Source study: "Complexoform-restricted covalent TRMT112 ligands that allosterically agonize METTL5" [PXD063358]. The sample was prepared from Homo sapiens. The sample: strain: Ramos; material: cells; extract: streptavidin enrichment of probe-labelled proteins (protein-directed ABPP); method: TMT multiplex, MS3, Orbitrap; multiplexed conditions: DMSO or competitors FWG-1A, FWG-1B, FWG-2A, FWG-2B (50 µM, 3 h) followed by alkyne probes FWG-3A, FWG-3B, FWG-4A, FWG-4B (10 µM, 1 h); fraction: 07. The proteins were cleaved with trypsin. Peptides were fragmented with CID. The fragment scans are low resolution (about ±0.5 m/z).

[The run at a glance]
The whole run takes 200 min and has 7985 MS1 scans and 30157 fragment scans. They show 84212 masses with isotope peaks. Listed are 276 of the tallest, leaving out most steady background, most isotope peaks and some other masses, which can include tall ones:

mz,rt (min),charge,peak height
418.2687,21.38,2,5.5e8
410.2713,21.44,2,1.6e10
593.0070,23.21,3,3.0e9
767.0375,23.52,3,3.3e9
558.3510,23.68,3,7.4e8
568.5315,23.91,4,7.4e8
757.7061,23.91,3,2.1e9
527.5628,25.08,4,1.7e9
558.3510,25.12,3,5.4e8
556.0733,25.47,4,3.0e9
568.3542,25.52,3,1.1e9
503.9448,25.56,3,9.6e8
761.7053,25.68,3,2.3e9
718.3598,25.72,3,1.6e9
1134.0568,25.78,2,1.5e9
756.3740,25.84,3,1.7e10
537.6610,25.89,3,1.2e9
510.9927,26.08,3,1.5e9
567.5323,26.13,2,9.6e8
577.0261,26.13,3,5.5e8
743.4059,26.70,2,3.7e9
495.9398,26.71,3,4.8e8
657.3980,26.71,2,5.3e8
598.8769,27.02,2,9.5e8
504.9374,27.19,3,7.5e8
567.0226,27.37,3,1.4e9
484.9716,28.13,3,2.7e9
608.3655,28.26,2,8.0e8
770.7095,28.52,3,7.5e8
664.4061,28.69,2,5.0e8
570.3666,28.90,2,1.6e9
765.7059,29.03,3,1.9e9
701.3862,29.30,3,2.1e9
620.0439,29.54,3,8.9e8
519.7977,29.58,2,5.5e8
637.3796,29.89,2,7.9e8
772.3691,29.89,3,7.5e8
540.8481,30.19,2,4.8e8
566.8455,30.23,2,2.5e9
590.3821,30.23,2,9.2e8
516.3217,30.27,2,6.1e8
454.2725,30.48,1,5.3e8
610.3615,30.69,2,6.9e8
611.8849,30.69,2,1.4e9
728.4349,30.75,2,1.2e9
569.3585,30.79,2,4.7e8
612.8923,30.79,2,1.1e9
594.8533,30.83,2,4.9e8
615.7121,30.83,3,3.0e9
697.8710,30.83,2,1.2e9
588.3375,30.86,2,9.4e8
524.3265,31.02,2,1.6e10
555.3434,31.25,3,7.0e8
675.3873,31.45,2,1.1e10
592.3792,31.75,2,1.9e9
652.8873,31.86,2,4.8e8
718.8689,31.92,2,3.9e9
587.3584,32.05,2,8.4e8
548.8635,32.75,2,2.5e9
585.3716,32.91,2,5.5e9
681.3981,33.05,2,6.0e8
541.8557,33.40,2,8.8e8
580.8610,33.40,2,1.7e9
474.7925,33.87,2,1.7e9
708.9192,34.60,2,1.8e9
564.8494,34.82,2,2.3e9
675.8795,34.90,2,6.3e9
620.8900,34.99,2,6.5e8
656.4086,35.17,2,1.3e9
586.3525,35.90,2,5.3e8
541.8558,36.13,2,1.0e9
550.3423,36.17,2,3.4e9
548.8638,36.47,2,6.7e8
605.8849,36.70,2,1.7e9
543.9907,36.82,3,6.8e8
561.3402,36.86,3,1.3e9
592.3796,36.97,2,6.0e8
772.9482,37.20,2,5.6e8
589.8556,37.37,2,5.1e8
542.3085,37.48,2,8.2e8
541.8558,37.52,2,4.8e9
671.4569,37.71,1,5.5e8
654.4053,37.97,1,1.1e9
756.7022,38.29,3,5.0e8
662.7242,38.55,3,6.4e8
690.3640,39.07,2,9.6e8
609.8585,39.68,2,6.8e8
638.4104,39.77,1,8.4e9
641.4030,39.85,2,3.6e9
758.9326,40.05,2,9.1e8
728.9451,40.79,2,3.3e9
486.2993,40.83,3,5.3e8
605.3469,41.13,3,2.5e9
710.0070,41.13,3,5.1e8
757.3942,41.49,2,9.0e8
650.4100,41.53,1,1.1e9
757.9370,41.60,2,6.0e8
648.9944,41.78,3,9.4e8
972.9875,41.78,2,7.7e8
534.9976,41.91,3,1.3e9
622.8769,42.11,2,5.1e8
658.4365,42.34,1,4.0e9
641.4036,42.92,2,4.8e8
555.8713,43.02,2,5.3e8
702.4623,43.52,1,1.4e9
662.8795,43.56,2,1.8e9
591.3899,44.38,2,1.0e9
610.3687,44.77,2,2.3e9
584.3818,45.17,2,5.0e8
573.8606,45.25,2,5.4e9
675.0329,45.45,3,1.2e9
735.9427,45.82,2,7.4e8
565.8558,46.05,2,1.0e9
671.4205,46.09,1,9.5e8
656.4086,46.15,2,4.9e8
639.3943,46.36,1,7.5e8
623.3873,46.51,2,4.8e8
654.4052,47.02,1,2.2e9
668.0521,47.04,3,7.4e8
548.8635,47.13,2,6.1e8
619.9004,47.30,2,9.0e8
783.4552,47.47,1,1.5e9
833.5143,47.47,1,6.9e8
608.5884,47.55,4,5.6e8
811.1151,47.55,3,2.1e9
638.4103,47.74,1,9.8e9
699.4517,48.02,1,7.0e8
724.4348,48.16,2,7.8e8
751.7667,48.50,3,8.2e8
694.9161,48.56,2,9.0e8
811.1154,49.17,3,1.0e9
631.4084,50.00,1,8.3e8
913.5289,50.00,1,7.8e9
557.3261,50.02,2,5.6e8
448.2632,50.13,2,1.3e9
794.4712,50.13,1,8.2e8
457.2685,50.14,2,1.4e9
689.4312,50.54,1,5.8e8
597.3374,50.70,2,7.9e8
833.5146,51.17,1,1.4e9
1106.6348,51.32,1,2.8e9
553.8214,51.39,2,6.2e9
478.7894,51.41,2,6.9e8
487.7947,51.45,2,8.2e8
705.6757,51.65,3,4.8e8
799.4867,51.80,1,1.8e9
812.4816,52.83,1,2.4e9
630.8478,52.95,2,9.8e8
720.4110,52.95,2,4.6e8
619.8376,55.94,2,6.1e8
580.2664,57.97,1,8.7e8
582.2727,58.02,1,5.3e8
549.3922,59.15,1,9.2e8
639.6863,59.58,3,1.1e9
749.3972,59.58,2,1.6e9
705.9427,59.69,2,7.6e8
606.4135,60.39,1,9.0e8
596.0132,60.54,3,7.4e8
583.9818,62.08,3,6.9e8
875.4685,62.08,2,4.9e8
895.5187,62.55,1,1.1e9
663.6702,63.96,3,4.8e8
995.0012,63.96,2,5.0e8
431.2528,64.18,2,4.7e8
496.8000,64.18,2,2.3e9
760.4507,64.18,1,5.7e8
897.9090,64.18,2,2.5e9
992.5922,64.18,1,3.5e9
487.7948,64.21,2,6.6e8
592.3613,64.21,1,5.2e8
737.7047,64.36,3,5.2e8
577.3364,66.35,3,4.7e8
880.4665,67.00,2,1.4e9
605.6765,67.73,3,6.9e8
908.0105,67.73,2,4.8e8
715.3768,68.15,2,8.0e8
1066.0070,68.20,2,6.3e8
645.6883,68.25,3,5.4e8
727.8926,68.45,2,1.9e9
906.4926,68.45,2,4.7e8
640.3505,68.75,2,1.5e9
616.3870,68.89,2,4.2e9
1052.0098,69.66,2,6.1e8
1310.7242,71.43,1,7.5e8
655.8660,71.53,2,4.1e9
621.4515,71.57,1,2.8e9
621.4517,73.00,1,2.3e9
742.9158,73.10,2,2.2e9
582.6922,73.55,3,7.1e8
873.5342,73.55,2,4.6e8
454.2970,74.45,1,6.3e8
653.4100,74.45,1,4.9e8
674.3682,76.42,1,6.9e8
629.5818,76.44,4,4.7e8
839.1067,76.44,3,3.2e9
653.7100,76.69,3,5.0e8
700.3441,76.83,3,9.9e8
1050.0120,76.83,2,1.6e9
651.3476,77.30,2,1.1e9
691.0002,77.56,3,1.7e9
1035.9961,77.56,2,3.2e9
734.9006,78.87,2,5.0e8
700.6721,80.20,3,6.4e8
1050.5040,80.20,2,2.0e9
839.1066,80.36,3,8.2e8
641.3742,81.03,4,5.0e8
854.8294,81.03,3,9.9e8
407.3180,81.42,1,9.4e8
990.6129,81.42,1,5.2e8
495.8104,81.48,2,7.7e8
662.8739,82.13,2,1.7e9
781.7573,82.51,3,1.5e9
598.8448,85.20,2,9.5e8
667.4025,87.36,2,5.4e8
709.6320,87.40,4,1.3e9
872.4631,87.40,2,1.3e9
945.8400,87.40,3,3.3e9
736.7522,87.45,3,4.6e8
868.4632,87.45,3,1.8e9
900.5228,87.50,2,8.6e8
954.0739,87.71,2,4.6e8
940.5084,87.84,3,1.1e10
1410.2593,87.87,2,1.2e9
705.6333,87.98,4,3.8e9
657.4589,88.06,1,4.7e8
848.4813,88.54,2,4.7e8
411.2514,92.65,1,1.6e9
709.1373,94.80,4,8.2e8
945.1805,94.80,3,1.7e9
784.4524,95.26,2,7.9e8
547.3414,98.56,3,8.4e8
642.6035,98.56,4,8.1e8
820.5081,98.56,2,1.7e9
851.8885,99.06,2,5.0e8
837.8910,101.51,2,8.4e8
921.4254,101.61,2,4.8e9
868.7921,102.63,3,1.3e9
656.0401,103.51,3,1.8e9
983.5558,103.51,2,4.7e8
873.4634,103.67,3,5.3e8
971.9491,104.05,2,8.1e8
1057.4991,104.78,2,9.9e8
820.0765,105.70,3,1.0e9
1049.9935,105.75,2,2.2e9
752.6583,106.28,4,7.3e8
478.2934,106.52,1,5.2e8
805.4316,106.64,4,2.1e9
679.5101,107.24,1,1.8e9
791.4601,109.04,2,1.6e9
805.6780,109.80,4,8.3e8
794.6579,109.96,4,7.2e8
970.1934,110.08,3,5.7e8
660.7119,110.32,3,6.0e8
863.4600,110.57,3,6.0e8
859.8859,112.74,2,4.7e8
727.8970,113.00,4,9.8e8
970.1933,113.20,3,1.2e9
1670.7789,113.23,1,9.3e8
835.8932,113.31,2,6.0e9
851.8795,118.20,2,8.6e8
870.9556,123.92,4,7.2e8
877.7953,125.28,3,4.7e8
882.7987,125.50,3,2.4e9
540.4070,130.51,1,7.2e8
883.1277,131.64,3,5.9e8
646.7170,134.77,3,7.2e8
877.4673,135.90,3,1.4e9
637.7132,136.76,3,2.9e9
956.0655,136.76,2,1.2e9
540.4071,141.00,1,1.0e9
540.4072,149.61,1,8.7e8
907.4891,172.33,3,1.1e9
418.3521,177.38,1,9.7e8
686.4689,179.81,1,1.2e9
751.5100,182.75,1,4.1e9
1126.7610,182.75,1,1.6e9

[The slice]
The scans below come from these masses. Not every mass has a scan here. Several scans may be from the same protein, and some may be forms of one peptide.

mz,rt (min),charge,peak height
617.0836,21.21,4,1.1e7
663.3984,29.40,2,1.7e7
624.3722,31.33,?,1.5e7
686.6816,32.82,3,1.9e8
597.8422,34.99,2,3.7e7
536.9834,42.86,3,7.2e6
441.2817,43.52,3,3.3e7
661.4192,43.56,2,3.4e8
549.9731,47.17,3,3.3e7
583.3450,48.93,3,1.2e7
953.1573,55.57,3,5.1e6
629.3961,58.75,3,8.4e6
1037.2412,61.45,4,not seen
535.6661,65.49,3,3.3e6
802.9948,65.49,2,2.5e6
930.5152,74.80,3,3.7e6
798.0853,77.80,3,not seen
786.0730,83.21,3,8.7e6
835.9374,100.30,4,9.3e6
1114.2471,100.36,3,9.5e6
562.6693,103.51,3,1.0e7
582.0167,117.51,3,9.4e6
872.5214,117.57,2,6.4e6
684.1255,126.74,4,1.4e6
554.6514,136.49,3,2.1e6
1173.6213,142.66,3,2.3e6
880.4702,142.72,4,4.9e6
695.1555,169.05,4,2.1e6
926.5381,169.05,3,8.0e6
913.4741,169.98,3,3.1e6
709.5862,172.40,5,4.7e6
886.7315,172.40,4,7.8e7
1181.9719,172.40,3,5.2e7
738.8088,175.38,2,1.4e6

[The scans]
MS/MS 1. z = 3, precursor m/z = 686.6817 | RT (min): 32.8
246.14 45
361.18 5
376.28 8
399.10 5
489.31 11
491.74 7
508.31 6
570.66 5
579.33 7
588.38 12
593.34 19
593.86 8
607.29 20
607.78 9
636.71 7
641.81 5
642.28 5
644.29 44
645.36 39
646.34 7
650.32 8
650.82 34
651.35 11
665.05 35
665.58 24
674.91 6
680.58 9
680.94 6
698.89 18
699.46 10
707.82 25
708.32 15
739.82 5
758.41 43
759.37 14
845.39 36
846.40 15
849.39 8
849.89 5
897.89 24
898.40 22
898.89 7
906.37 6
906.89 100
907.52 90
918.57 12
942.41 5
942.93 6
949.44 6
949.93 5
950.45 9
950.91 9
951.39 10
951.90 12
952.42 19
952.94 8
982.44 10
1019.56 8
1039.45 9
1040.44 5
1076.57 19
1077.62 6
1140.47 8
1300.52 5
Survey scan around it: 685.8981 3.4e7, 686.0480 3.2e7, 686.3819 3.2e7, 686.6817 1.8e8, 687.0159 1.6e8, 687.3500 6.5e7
Explained peaks: {"246.14": "y2", "361.18": "y3", "644.29": "y6", "845.39": "y8", "982.44": "y9", "491.74": "y9(2+)", "1039.45": "y10", "1140.47": "y11", "570.66": "y11(2+)", "1300.52": "y12", "376.28": "b1", "489.31": "b2", "588.38": "b3", "918.57": "b6", "1019.56": "b7", "1076.57": "b8", "607.29": "b9(2+)", "708.32": "b11(2+)", "849.39": "b14(2+)", "906.89": "b15(2+)", "942.93": "b16(2+)", "897.89": "b15-H2O(2+)", "650.82": "y12(2+) or b10(2+)", "758.41": "y7 or b5", "846.40": "y8 13C", "1040.44": "y10 13C", "1077.62": "b8 13C"}
Candidate peptides:
1. [TMTpro]-ALVGIC[Carbamidomethyl]TGHSNPGEDAR - 99%
From: Raftlin (RFTN1, Q14699)

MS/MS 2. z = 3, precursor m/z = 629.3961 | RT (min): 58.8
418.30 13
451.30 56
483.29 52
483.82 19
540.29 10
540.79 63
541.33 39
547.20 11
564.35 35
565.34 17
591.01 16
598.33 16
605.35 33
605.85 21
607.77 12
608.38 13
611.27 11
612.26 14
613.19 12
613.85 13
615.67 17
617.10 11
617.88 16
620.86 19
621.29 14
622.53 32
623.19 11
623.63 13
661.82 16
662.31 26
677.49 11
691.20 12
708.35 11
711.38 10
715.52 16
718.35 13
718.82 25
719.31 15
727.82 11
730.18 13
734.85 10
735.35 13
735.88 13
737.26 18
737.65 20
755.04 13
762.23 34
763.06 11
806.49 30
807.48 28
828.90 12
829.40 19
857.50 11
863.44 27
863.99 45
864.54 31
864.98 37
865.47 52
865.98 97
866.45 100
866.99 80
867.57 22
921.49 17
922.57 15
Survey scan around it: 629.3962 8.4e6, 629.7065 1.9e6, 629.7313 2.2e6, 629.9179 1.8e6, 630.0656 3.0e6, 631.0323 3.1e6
Explained peaks: {"451.30": "y1", "564.35": "y2", "677.49": "y3", "806.49": "y4", "921.49": "y5", "734.85": "y7(2+)", "418.30": "b1", "483.29": "b3(2+)", "540.79": "b4(2+)", "605.35": "b5(2+)", "661.82": "b6(2+)", "718.35": "b7(2+)", "565.34": "y2 13C"}
Candidate peptides:
1. [TMTpro]-LK[TMTpro]DDEILK[TMTpro] - 99%
From: Protein sel-1 homolog 3 (SEL1L3, Q68CR1)

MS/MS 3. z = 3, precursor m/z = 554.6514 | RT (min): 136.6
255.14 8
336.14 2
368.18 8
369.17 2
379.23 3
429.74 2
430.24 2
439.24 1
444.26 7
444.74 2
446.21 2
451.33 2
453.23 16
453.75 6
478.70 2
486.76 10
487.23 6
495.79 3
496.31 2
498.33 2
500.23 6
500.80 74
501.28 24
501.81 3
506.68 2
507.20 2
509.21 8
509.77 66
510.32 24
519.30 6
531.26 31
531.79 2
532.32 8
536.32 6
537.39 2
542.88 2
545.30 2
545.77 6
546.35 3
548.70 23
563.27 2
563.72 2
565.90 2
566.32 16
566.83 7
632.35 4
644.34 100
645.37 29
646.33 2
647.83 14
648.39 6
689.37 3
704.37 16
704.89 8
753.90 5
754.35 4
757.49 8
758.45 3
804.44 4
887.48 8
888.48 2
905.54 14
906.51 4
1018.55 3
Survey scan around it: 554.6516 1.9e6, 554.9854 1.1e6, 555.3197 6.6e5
Explained peaks: {"255.14": "y2", "368.18": "y3", "531.26": "y4", "644.34": "y5", "757.49": "y6", "379.23": "y6(2+)", "429.74": "y7(2+)", "487.23": "y8(2+)", "519.30": "b2", "632.35": "b3", "689.37": "b4", "804.44": "b5", "905.54": "b6", "453.23": "b6(2+)", "1018.55": "b7", "509.77": "b7(2+)", "566.32": "b8(2+)", "647.83": "b9(2+)", "704.37": "b10(2+)", "753.90": "b11(2+)", "887.48": "b6-H2O", "444.26": "b6-H2O(2+)", "500.80": "b7-H2O(2+)", "548.70": "precursor-H2O(3+)", "369.17": "y3 13C", "645.37": "y5 13C", "758.45": "y6 13C", "888.48": "b6-H2O 13C", "906.51": "b6 13C"}
Candidate peptides:
1. [TMTpro]-VDIGDTIIYLVH - 99%
From: Leucine--tRNA ligase, cytoplasmic (LARS1, Q9P2J5)

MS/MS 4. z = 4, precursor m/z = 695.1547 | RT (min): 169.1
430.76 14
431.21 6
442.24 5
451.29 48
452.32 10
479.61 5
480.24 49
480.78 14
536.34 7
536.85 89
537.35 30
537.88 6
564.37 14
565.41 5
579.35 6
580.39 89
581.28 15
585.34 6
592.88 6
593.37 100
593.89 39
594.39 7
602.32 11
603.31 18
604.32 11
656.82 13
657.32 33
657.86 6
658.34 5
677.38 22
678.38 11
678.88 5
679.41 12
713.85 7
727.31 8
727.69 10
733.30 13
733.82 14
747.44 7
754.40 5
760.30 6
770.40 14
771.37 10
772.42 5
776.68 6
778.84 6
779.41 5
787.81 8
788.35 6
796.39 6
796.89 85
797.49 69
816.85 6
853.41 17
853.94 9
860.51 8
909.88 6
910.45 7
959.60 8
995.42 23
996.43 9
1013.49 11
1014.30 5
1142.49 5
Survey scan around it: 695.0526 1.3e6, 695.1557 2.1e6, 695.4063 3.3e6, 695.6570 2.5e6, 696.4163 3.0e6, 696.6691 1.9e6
Explained peaks: {"451.29": "y1", "580.39": "y2", "679.41": "y3", "796.89": "y12(2+)", "853.41": "y13(2+)", "747.44": "b4", "860.51": "b5", "536.85": "b7(2+)", "452.32": "y1 13C", "581.28": "y2 13C"}
Candidate peptides:
1. [TMTpro]-ELSLLVLLPDDGVELSTVEK[TMTpro] - 90%
From: Serpin B9 (SERPINB9, P50453)

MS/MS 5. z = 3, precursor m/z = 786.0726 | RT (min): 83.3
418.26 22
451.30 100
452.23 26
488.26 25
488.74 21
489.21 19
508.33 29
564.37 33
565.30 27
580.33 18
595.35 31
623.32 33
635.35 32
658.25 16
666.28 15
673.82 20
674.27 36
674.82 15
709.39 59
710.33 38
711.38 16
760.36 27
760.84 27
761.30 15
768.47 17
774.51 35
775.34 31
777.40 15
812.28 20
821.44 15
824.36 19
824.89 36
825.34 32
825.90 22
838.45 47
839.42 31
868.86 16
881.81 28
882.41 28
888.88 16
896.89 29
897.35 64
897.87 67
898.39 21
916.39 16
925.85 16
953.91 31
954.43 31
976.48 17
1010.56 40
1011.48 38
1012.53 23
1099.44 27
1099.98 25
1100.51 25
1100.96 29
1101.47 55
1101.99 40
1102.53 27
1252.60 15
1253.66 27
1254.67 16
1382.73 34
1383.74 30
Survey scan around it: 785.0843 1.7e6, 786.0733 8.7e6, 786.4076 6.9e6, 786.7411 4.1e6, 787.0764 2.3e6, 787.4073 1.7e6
Explained peaks: {"451.30": "y1", "508.33": "y2", "595.35": "y3", "709.39": "y4", "838.45": "y5", "674.27": "y9(2+)", "418.26": "b1", "635.35": "b3", "1010.56": "b6", "1252.60": "b8", "760.36": "b10(2+)", "824.89": "b11(2+)", "953.91": "b14(2+)", "821.44": "y5-NH3", "488.26": "y6(2+) or y10(3+)", "452.23": "y1 13C", "839.42": "y5 13C"}
Candidate peptides:
1. [TMTpro]-IC[Carbamidomethyl]GFLDIEEHENSGK[TMTpro] - 99%
From: Pleckstrin homology domain-containing family A member 2 (PLEKHA2, Q9HB19)

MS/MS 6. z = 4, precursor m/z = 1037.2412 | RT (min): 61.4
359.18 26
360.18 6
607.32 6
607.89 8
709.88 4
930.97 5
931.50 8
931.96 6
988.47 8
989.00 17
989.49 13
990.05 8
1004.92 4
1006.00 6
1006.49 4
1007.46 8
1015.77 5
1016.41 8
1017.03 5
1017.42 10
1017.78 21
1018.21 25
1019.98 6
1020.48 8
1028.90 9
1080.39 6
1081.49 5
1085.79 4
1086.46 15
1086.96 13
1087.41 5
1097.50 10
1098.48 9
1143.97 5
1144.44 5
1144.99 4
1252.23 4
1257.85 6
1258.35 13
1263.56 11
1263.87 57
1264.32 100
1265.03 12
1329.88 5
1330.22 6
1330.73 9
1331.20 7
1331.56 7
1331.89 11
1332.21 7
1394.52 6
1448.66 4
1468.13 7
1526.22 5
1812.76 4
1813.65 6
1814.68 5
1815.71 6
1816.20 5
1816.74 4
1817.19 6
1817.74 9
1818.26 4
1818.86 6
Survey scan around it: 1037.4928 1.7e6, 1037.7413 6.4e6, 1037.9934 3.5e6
Explained peaks: {"359.18": "y3", "1097.50": "y10", "1086.46": "y21(2+)", "1264.32": "y24(2+)", "989.00": "b18(2+)", "1017.42": "b29(3+)", "1263.56": "b36(3+)", "1080.39": "y10-NH3", "1812.76": "y18-H2O", "1813.65": "y18-NH3", "360.18": "y3 13C", "1081.49": "y10-NH3 13C", "1098.48": "y10 13C", "1814.68": "y18-NH3 13C"}
Candidate peptides:
1. [TMTpro]-GRPASLAGAQFGGSGLEDRPSSGSWGSGDQSSSSFDPSR - 90%
From: Transcription factor E2-alpha (TCF3, P15923)

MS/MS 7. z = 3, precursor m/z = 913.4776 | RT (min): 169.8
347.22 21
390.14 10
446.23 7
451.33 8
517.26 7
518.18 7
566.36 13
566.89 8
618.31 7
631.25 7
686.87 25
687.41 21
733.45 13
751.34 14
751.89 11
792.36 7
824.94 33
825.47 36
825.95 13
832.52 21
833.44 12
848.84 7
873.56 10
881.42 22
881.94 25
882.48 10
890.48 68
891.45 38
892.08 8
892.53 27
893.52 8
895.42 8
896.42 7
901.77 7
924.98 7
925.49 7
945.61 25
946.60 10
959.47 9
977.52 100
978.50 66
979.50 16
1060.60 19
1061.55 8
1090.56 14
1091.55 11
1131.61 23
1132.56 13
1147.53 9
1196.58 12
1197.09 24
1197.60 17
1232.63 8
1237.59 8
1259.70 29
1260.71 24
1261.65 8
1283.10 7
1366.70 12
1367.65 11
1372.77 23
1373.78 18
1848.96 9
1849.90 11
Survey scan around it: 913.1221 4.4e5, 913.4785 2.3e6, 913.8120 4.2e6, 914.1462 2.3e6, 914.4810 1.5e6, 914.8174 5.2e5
Explained peaks: {"347.22": "y3", "446.23": "y4", "517.26": "y5", "890.48": "y8", "977.52": "y9", "1090.56": "y10", "1237.59": "y11", "1366.70": "y12", "618.31": "b3", "733.45": "b4", "832.52": "b5", "945.61": "b6", "1060.60": "b7", "1131.61": "b8", "566.36": "b8(2+)", "1259.70": "b9", "1372.77": "b10", "686.87": "b10(2+)", "751.34": "b11(2+)", "824.94": "b12(2+)", "881.94": "b13(2+)", "1848.96": "b14", "924.98": "b14(2+)", "1147.53": "b18(2+)", "1197.09": "b19(2+)", "1232.63": "b20(2+)", "959.47": "y9-H2O", "833.44": "b5 13C", "891.45": "y8 13C", "946.60": "b6 13C", "978.50": "y9 13C", "1061.55": "b7 13C", "1091.55": "y10 13C", "1132.56": "b8 13C", "1260.71": "b9 13C", "1367.65": "y12 13C", "1373.78": "b10 13C", "1849.90": "b14 13C"}
Candidate peptides:
1. [TMTpro]-ELADVLDAQIEM[Oxidation]LSPFEAVATR - 99%
From: HAUS augmin-like complex subunit 8 (HAUS8, Q9BT25)

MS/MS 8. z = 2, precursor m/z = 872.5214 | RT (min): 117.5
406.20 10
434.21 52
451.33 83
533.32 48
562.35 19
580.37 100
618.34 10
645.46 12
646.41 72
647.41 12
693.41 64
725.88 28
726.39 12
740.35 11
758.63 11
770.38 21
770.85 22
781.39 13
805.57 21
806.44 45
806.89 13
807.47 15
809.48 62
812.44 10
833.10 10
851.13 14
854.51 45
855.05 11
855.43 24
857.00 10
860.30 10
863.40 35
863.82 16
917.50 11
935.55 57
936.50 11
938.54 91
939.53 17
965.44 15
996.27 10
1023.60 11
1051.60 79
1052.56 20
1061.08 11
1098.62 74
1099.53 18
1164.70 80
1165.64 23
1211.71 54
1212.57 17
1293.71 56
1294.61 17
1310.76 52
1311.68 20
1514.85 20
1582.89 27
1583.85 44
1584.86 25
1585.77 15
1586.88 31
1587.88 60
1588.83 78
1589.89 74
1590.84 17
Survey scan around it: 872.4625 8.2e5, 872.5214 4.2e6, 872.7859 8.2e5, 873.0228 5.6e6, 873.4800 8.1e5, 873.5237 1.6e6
Explained peaks: {"451.33": "y1", "580.37": "y2", "693.41": "y3", "806.44": "y4", "935.55": "y5", "1098.62": "y6", "1211.71": "y7", "1310.76": "y8", "434.21": "b1", "533.32": "b2", "646.41": "b3", "809.48": "b4", "938.54": "b5", "1051.60": "b6", "1164.70": "b7", "1293.71": "b8", "562.35": "y2-H2O", "406.20": "a1", "618.34": "a3", "1023.60": "a6", "863.40": "precursor-H2O(2+)", "647.41": "b3 13C", "936.50": "y5 13C", "939.53": "b5 13C", "1052.56": "b6 13C", "1099.53": "y6 13C", "1165.64": "b7 13C", "1212.57": "y7 13C", "1294.61": "b8 13C", "1311.68": "y8 13C"}
Candidate peptides:
1. [TMTpro]-EVLYELIEK[TMTpro] - 99%
From: Tafazzin (TAFAZZIN, Q16635)

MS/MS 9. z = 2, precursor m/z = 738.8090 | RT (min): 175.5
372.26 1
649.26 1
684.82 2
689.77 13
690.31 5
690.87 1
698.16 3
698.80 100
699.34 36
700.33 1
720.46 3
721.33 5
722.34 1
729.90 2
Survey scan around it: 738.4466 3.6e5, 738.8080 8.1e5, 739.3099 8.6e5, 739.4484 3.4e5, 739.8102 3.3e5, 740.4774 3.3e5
Explained peaks: none
Candidate peptides: no peptide assigned

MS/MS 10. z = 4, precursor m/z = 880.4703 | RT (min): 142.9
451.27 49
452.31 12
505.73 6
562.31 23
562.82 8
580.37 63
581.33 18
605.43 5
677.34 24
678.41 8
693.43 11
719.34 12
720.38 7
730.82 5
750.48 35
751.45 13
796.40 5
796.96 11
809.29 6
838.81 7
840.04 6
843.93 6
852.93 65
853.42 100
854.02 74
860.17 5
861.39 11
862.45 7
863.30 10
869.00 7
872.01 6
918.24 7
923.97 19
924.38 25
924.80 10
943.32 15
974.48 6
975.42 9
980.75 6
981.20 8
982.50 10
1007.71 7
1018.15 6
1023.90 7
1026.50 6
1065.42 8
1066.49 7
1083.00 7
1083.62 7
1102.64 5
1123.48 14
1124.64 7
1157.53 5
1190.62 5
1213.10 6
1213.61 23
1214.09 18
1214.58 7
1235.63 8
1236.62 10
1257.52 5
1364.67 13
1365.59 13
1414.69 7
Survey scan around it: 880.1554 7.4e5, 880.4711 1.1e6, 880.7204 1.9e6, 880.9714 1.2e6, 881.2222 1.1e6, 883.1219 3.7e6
Explained peaks: {"451.27": "y1", "580.37": "y2", "693.43": "y3", "750.48": "y4", "719.34": "b4", "505.73": "b7(2+)", "1123.48": "b8", "796.40": "b13(2+)", "853.42": "b14(2+)", "975.42": "b16(2+)", "1083.00": "b18(2+)", "1213.61": "b20(2+)", "861.39": "y5-H2O", "1190.62": "y8-NH3", "843.93": "b14-H2O(2+)", "982.50": "a7", "452.31": "y1 13C", "581.33": "y2 13C", "720.38": "b4 13C", "751.45": "y4 13C", "1124.64": "b8 13C"}
Candidate peptides:
1. [TMTpro]-DGIEPGHIPGTVNIPFTDFLSQEGLEK[TMTpro] - 99%
From: 3-mercaptopyruvate sulfurtransferase (MPST, P25325)

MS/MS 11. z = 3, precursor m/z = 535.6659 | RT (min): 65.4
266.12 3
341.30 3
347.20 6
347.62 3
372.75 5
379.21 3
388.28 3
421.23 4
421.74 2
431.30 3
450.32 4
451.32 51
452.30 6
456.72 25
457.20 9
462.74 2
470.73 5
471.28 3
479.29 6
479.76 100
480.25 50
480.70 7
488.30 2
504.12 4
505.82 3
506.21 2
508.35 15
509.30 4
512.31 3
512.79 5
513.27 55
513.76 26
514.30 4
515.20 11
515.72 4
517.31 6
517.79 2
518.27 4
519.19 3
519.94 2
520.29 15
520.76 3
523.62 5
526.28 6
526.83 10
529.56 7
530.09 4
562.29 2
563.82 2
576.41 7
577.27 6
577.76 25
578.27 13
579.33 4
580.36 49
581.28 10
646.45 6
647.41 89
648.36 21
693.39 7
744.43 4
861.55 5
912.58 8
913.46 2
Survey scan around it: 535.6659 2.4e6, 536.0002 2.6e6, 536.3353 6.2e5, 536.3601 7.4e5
Explained peaks: {"451.32": "y1", "580.36": "y2", "693.39": "y3", "861.55": "y5", "431.30": "y5(2+)", "479.76": "y6(2+)", "515.20": "y7(2+)", "576.41": "b3", "647.41": "b4", "744.43": "b5", "372.75": "b5(2+)", "912.58": "b7", "456.72": "b7(2+)", "513.27": "b8(2+)", "577.76": "b9(2+)", "452.30": "y1 13C", "581.28": "y2 13C", "648.36": "b4 13C", "913.46": "b7 13C"}
Candidate peptides:
1. [TMTpro]-SLAAPPALEK[TMTpro] - 99%
From: Pleckstrin homology domain-containing family A member 2 (PLEKHA2, Q9HB19)

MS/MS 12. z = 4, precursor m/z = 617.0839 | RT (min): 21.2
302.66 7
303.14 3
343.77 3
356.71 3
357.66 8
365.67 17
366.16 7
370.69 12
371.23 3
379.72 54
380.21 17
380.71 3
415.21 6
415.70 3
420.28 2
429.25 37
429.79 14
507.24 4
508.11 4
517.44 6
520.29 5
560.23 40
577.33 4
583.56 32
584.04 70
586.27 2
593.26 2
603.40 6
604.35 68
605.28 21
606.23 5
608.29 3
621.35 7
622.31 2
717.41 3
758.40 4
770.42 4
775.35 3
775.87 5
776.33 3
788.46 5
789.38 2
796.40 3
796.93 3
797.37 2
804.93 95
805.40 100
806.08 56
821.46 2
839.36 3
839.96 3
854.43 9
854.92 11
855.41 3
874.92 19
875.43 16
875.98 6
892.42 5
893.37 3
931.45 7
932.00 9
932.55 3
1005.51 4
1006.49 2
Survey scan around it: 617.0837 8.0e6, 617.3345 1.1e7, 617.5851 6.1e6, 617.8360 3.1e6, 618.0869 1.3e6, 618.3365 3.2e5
Explained peaks: {"420.28": "y4", "507.24": "y5", "604.35": "y6", "717.41": "y7", "788.46": "y8", "805.40": "y15(2+)", "854.92": "y16(2+)", "520.29": "b2", "758.40": "b4", "379.72": "b4(2+)", "429.25": "b5(2+)", "560.23": "b12(3+)", "874.92": "b13(2+)", "584.04": "b13(3+)", "932.00": "b14(2+)", "770.42": "y8-H2O", "593.26": "a3", "605.28": "y6 13C", "789.38": "y8 13C"}
Candidate peptides:
1. [TMTpro]-SQTHVPNREPVQALPSSASR - 99%
From: RNA polymerase II elongation factor ELL3 (ELL3, Q9HB65)

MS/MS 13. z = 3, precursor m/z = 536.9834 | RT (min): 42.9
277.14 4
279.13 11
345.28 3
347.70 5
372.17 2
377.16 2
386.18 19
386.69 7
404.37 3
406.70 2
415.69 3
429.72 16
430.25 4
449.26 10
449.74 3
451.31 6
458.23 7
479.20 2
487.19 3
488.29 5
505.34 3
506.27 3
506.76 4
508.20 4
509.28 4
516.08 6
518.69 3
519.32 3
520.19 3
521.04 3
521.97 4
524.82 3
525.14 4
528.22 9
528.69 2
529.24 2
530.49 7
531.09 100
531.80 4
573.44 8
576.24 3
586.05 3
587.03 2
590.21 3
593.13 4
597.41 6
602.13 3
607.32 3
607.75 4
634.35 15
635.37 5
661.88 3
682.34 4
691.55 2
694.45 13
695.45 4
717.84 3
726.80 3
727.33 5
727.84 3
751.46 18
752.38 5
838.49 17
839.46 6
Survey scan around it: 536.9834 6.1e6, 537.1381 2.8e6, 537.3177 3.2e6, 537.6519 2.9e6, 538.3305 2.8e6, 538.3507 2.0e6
Explained peaks: {"597.41": "y5", "694.45": "y6", "751.46": "y7", "838.49": "y8", "505.34": "b2", "634.35": "b3", "386.18": "b4(2+)", "429.72": "b5(2+)", "449.26": "b6-H2O(2+)", "531.09": "precursor-H2O(3+)", "635.37": "b3 13C", "695.45": "y6 13C", "752.38": "y7 13C", "839.46": "y8 13C"}
Candidate peptides:
1. [TMTpro]-LSEHSGPPIVIR - 99%
From: Uncharacterized protein C15orf39 (C15orf39, Q6ZRI6)

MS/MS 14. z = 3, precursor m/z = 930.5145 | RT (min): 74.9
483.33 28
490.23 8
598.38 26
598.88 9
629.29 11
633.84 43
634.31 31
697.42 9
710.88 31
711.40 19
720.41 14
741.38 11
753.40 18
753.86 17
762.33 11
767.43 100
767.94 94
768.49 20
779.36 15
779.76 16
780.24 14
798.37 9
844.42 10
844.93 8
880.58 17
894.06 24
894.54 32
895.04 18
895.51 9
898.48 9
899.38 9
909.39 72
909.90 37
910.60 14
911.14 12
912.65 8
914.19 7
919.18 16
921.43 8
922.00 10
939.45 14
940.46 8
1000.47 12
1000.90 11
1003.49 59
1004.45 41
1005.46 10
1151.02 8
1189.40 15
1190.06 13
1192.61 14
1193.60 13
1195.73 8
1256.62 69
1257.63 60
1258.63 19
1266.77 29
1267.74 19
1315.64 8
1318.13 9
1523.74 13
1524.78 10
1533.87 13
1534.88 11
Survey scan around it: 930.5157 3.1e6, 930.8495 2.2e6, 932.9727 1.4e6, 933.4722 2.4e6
Explained peaks: {"490.23": "y4", "1003.49": "y9", "1256.62": "y12", "629.29": "y12(2+)", "1523.74": "y15", "762.33": "y15(2+)", "798.37": "y16(2+)", "483.33": "b3(2+)", "1195.73": "b5", "598.38": "b5(2+)", "1266.77": "b6", "633.84": "b6(2+)", "710.88": "b8(2+)", "1533.87": "b9", "767.43": "b9(2+)", "844.42": "b11(2+)", "894.06": "b12(2+)", "1151.02": "b17(2+)", "1004.45": "y9 13C", "1257.63": "y12 13C", "1267.74": "b6 13C", "1524.78": "y15 13C", "1534.88": "b9 13C"}
Candidate peptides:
1. [TMTpro]-K[TMTpro]IDTEAPGLPGVPVTTDAM[Oxidation]PR - 90%
From: Uncharacterized protein C15orf39 (C15orf39, Q6ZRI6)

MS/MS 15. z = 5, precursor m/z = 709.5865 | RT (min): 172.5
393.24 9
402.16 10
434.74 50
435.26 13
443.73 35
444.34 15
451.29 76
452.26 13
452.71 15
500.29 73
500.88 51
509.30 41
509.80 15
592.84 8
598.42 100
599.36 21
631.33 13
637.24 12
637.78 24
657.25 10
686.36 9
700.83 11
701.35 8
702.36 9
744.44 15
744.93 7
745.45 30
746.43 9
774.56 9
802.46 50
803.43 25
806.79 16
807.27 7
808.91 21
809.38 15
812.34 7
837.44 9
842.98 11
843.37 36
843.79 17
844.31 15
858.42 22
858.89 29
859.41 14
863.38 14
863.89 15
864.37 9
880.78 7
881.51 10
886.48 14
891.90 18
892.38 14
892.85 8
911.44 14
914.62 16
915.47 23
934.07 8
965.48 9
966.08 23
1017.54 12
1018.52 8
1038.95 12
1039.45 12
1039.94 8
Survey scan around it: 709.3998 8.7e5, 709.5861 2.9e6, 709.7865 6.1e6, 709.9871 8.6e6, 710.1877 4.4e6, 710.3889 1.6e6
Explained peaks: {"451.29": "y1", "598.42": "y2", "745.45": "y3", "802.46": "y4", "592.84": "y8(2+)", "701.35": "y10(2+)", "631.33": "b4", "702.36": "b5", "1017.54": "b8", "509.30": "b8(2+)", "886.48": "b7-H2O", "435.26": "a2", "858.42": "b16(2+) or y13(2+)", "915.47": "y5 or b17(2+)", "452.26": "y1 13C", "599.36": "y2 13C", "746.43": "y3 13C", "1018.52": "b8 13C"}
Candidate peptides:
1. [TMTpro]-TGPAATTLPDGAAAESLVESSEVAVIGFFK[TMTpro] - 99%
From: Protein disulfide-isomerase (P4HB, P07237)

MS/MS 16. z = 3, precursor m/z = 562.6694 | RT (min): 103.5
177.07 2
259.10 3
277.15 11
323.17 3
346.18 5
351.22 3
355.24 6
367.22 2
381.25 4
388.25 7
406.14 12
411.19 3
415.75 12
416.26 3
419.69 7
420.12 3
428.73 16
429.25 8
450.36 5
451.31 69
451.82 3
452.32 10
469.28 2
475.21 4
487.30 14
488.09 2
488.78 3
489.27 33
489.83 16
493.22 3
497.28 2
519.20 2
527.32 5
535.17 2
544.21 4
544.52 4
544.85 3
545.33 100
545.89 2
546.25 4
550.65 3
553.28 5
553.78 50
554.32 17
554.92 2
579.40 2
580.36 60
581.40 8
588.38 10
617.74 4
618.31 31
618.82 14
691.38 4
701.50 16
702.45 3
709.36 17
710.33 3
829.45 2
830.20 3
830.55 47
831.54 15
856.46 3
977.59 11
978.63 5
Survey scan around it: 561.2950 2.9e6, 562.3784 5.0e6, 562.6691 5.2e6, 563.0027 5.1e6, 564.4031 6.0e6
Explained peaks: {"451.31": "y1", "580.36": "y2", "709.36": "y3", "355.24": "y3(2+)", "856.46": "y4", "428.73": "y4(2+)", "493.22": "y5(2+)", "475.21": "b2", "588.38": "b3", "701.50": "b4", "351.22": "b4(2+)", "830.55": "b5", "415.75": "b5(2+)", "977.59": "b6", "489.27": "b6(2+)", "553.78": "b7(2+)", "618.31": "b8(2+)", "691.38": "y3-H2O", "581.40": "y2 13C", "702.45": "b4 13C", "710.33": "y3 13C", "831.54": "b5 13C", "978.63": "b6 13C"}
Candidate peptides:
1. [TMTpro]-GLILEFEEK[TMTpro] - 99%
From: RNA polymerase II elongation factor ELL3 (ELL3, Q9HB65)

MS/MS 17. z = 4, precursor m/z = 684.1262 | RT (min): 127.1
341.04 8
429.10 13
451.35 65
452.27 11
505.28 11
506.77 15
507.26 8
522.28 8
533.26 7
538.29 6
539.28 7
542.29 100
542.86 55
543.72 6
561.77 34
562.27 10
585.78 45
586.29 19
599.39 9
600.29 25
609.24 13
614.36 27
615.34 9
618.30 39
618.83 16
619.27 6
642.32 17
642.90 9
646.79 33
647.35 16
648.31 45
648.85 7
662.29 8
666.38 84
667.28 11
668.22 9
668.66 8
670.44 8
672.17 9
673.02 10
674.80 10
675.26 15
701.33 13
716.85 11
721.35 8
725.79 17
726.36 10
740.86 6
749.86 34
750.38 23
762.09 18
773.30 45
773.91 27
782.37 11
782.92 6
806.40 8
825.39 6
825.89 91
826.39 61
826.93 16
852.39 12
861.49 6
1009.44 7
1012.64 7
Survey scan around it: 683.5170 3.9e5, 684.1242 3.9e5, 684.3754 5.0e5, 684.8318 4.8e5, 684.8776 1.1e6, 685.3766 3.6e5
Explained peaks: {"451.35": "y1", "614.36": "y2", "701.33": "y3", "1012.64": "y6", "506.77": "y6(2+)", "542.29": "y7(2+)", "585.78": "y8(2+)", "721.35": "y11(2+)", "749.86": "y12(2+)", "806.40": "y13(2+)", "1009.44": "b6", "725.79": "b11(2+)", "782.37": "b12(2+)", "825.89": "b13(2+)", "861.49": "b14(2+)", "666.38": "a3", "452.27": "y1 13C", "615.34": "y2 13C"}
Candidate peptides:
1. [TMTpro]-ELM[Oxidation]GEEILGASLSAPLTSYK[TMTpro] - 99%
From: Leucine--tRNA ligase, cytoplasmic (LARS1, Q9P2J5)

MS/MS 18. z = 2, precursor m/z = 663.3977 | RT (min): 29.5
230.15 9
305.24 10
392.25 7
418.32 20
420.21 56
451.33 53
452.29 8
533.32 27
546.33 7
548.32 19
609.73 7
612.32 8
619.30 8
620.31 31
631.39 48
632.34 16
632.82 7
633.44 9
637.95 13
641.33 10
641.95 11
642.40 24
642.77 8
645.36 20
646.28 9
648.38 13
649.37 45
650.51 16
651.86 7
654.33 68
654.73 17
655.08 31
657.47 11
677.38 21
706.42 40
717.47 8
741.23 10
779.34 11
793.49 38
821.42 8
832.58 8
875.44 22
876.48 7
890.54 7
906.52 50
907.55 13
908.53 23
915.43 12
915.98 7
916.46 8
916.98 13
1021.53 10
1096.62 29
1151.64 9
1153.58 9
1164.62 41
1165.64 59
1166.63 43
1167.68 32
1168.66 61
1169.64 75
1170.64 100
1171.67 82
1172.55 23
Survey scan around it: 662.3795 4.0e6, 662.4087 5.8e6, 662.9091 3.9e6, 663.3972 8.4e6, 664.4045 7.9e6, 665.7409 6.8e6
Explained peaks: {"451.33": "y1", "649.37": "y3", "706.42": "y4", "793.49": "y5", "906.52": "y6", "420.21": "b1", "533.32": "b2", "620.31": "b3", "677.38": "b4", "875.44": "b6", "631.39": "y3-H2O", "392.25": "a1", "654.33": "precursor-H2O(2+)", "452.29": "y1 13C", "650.51": "y3 13C", "876.48": "b6 13C", "907.55": "y6 13C"}
Candidate peptides:
1. [TMTpro]-DLSGPTK[TMTpro] - 75%
2. [TMTpro]-DSLGPTK[TMTpro] - 20%
From: Zinc finger protein 592 (ZNF592, Q92610), if the peptide is right

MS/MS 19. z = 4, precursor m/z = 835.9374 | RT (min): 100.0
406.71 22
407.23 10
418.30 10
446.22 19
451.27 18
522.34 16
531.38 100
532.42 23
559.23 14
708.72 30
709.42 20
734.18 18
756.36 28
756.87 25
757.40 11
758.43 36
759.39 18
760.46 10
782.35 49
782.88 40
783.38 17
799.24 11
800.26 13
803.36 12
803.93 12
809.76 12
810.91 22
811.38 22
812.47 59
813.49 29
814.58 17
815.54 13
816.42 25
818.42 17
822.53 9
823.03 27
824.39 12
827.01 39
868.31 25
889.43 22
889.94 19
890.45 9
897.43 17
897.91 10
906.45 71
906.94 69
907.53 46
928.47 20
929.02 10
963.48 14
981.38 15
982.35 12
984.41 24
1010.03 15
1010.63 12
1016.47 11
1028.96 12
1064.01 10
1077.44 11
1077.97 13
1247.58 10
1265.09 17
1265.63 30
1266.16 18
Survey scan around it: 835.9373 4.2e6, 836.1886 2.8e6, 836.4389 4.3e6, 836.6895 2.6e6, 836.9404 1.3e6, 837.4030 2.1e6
Explained peaks: {"446.22": "y4", "559.23": "y5", "812.47": "y8", "734.18": "y15(2+)", "782.88": "y16(2+)", "906.45": "y18(2+)", "963.48": "y19(2+)", "1064.01": "y21(2+)", "418.30": "b1", "531.38": "b2", "1265.63": "b22(2+)", "897.43": "b6 or y18-H2O(2+)", "532.42": "b2 13C", "813.49": "y8 13C"}
Candidate peptides:
1. [TMTpro]-LLPPGDTSEDSLFTPRPGEGSAPGVLPSSR - 90%
From: Pleckstrin homology domain-containing family A member 2 (PLEKHA2, Q9HB19)

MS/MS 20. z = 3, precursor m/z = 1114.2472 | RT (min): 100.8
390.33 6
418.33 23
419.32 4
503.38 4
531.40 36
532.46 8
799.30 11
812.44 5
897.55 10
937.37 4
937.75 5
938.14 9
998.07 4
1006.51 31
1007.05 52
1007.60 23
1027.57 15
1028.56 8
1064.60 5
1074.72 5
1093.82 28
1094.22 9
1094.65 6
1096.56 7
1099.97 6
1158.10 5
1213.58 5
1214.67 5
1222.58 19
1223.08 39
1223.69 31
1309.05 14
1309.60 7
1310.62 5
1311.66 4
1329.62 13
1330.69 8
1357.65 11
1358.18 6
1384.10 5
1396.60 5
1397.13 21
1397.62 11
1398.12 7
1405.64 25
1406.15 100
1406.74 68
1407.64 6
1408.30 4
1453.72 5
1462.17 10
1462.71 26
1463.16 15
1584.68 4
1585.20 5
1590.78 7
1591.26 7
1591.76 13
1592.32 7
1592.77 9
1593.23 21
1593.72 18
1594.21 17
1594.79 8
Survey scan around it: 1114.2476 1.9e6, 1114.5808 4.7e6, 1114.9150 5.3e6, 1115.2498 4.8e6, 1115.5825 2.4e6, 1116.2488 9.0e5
Same neutral mass as scan 19, at another charge. Recurring here: scan 19's b1, b2 and y8.
Explained peaks: {"812.44": "y8", "1027.57": "y11", "1006.51": "y20(2+)", "1223.08": "y24(2+)", "1309.05": "y26(2+)", "1357.65": "y27(2+)", "1406.15": "y28(2+)", "1462.71": "y29(2+)", "418.33": "b1", "531.40": "b2", "897.55": "b6", "1329.62": "b10", "938.14": "b15(2+)", "390.33": "a1", "503.38": "a2", "419.32": "b1 13C", "532.46": "b2 13C", "1028.56": "y11 13C", "1330.69": "b10 13C"}
Candidate peptides:
1. [TMTpro]-LLPPGDTSEDSLFTPRPGEGSAPGVLPSSR - 90%
From: Pleckstrin homology domain-containing family A member 2 (PLEKHA2, Q9HB19)

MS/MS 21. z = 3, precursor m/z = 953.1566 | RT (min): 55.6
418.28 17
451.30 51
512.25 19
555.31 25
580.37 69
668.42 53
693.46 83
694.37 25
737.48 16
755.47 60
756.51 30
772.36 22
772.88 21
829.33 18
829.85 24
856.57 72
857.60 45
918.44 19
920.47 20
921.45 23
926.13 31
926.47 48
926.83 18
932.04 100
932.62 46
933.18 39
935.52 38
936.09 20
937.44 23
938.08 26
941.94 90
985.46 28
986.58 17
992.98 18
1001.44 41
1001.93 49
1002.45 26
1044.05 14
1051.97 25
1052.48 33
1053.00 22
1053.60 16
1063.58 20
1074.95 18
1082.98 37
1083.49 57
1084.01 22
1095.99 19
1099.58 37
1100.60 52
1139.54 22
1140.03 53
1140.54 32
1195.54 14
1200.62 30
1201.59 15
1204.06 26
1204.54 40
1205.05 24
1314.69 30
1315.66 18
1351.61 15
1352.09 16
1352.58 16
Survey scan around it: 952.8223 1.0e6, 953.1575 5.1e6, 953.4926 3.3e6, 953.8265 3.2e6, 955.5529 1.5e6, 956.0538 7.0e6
Explained peaks: {"451.30": "y1", "580.37": "y2", "693.46": "y3", "856.57": "y4", "985.46": "y5", "1099.58": "y6", "1314.69": "y8", "1052.48": "y15(2+)", "1095.99": "y16(2+)", "418.28": "b1", "555.31": "b2", "668.42": "b3", "755.47": "b4", "772.36": "b11(2+)", "937.44": "b14(2+)", "1001.93": "b15(2+)", "1083.49": "b16(2+)", "1140.03": "b17(2+)", "1204.54": "b18(2+)", "737.48": "b4-H2O", "921.45": "b6-H2O", "829.33": "y11(2+) or b12(2+)", "1200.62": "y7 or b8", "694.37": "y3 13C", "756.51": "b4 13C", "857.60": "y4 13C", "986.58": "y5 13C", "1315.66": "y8 13C"}
Candidate peptides:
1. [TMTpro]-LHISPSNM[Oxidation]TNQNTNEYLEK[TMTpro] - 99%
From: Histone deacetylase 1 (HDAC1, Q13547)

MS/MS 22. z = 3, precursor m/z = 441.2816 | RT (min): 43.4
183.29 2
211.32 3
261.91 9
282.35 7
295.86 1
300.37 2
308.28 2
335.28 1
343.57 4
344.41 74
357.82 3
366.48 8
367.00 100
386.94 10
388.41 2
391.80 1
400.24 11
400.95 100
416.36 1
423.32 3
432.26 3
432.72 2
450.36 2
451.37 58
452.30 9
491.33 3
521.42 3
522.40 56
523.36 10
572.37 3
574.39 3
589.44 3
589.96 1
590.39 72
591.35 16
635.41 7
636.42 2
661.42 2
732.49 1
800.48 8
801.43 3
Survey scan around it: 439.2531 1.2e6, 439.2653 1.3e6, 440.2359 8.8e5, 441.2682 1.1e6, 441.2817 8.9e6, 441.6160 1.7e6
Explained peaks: {"451.37": "y1", "522.40": "y2", "261.91": "y2(2+)", "635.41": "y3", "732.49": "y4", "367.00": "y4(2+)", "491.33": "b2", "590.39": "b3", "344.41": "b4(2+)", "800.48": "b5", "400.95": "b5(2+)", "572.37": "b3-H2O", "452.30": "y1 13C", "523.36": "y2 13C", "591.35": "b3 13C", "636.42": "y3 13C", "801.43": "b5 13C"}
Candidate peptides:
1. [TMTpro]-GEVPLAK[TMTpro] - 99%
From: Raftlin (RFTN1, Q14699)

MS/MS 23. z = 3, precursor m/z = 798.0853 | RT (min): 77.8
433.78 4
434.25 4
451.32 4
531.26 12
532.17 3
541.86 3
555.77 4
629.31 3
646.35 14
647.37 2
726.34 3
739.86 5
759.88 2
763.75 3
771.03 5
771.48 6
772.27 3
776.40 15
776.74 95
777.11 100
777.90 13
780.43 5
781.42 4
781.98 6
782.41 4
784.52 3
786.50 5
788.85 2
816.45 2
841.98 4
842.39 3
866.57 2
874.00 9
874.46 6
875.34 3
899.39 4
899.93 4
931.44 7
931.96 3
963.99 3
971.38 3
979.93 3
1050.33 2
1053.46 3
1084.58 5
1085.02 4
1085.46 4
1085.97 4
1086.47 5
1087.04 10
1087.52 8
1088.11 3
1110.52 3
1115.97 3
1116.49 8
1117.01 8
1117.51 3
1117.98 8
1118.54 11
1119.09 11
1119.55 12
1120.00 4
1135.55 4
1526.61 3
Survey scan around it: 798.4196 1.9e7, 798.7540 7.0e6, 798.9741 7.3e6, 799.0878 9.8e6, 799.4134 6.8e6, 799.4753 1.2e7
Explained peaks: {"531.26": "y4", "646.35": "y5", "874.46": "y7", "1135.55": "y9", "1526.61": "y12", "763.75": "y12(2+)", "979.93": "y13(2+)", "434.25": "b1", "866.57": "b2", "759.88": "b7(2+)", "816.45": "b8(2+)", "874.00": "b9(2+)", "931.44": "b10(2+)", "1118.54": "y9-NH3", "532.17": "y4 13C", "647.37": "y5 13C", "875.34": "y7 13C"}
Candidate peptides:
1. [TMTpro]-EK[TMTpro]PFM[Oxidation]FNLDDENIR - 99%
From: Pleckstrin homology domain-containing family A member 2 (PLEKHA2, Q9HB19)

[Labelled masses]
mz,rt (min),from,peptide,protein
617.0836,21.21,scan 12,[TMTpro]-SQTHVPNREPVQALPSSASR,ELL3
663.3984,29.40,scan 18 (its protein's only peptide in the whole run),[TMTpro]-DLSGPTK[TMTpro] (uncertain),"ZNF592, if the peptide is right (rests on one peptide)"
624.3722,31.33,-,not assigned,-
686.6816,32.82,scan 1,[TMTpro]-ALVGIC[Carbamidomethyl]TGHSNPGEDAR,RFTN1
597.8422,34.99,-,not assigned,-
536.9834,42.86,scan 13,[TMTpro]-LSEHSGPPIVIR,C15orf39
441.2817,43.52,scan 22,[TMTpro]-GEVPLAK[TMTpro],RFTN1
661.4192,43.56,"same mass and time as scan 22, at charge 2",[TMTpro]-GEVPLAK[TMTpro],RFTN1
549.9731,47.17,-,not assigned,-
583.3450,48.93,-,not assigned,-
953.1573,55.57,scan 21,[TMTpro]-LHISPSNM[Oxidation]TNQNTNEYLEK[TMTpro],HDAC1
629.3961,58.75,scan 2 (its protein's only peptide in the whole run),[TMTpro]-LK[TMTpro]DDEILK[TMTpro],SEL1L3 (rests on one peptide)
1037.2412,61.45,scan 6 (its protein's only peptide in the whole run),[TMTpro]-GRPASLAGAQFGGSGLEDRPSSGSWGSGDQSSSSFDPSR,TCF3 (rests on one peptide)
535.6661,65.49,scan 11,[TMTpro]-SLAAPPALEK[TMTpro],PLEKHA2
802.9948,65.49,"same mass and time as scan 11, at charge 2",[TMTpro]-SLAAPPALEK[TMTpro],PLEKHA2
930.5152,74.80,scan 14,[TMTpro]-K[TMTpro]IDTEAPGLPGVPVTTDAM[Oxidation]PR,C15orf39
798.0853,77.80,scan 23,[TMTpro]-EK[TMTpro]PFM[Oxidation]FNLDDENIR,PLEKHA2
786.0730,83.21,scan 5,[TMTpro]-IC[Carbamidomethyl]GFLDIEEHENSGK[TMTpro],PLEKHA2
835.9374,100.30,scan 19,[TMTpro]-LLPPGDTSEDSLFTPRPGEGSAPGVLPSSR,PLEKHA2
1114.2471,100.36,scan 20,[TMTpro]-LLPPGDTSEDSLFTPRPGEGSAPGVLPSSR,PLEKHA2
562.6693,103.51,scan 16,[TMTpro]-GLILEFEEK[TMTpro],ELL3
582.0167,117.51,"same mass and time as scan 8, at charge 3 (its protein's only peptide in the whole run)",[TMTpro]-EVLYELIEK[TMTpro],TAFAZZIN (rests on one peptide)
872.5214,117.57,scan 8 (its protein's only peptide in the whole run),[TMTpro]-EVLYELIEK[TMTpro],TAFAZZIN (rests on one peptide)
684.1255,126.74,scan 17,[TMTpro]-ELM[Oxidation]GEEILGASLSAPLTSYK[TMTpro],LARS1
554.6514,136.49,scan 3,[TMTpro]-VDIGDTIIYLVH,LARS1
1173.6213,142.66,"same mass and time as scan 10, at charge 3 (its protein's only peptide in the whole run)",[TMTpro]-DGIEPGHIPGTVNIPFTDFLSQEGLEK[TMTpro],MPST (rests on one peptide)
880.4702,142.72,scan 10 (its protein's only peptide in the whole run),[TMTpro]-DGIEPGHIPGTVNIPFTDFLSQEGLEK[TMTpro],MPST (rests on one peptide)
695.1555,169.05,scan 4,[TMTpro]-ELSLLVLLPDDGVELSTVEK[TMTpro],SERPINB9
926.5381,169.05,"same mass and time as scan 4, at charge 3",[TMTpro]-ELSLLVLLPDDGVELSTVEK[TMTpro],SERPINB9
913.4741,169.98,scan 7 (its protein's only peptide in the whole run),[TMTpro]-ELADVLDAQIEM[Oxidation]LSPFEAVATR,HAUS8 (rests on one peptide)
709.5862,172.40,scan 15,[TMTpro]-TGPAATTLPDGAAAESLVESSEVAVIGFFK[TMTpro],P4HB
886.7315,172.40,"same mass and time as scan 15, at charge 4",[TMTpro]-TGPAATTLPDGAAAESLVESSEVAVIGFFK[TMTpro],P4HB
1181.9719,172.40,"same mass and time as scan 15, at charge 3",[TMTpro]-TGPAATTLPDGAAAESLVESSEVAVIGFFK[TMTpro],P4HB
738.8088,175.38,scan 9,not assigned,-

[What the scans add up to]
- Scans 1 and 22: 2 peptides of Raftlin (RFTN1, Q14699). These scans cover residues 229-235 and 546-562 of its 578 residues.
- Scans 3 and 17: 2 peptides of Leucine--tRNA ligase, cytoplasmic (LARS1, Q9P2J5). These scans cover residues 351-370 and 1165-1176 of its 1176 residues.
- Scans 5, 11, 19, 20 and 23: 4 peptides of Pleckstrin homology domain-containing family A member 2 (PLEKHA2, Q9HB19). These scans cover residues 10-24, 131-140, 367-396 and 408-421 of its 425 residues.
- Scans 12 and 16: 2 peptides of RNA polymerase II elongation factor ELL3 (ELL3, Q9HB65). These scans cover residues 191-210 and 385-393 of its 397 residues.
- Scans 13 and 14: 2 peptides of Uncharacterized protein C15orf39 (C15orf39, Q6ZRI6). These scans cover residues 454-465 and 620-640 of its 1047 residues.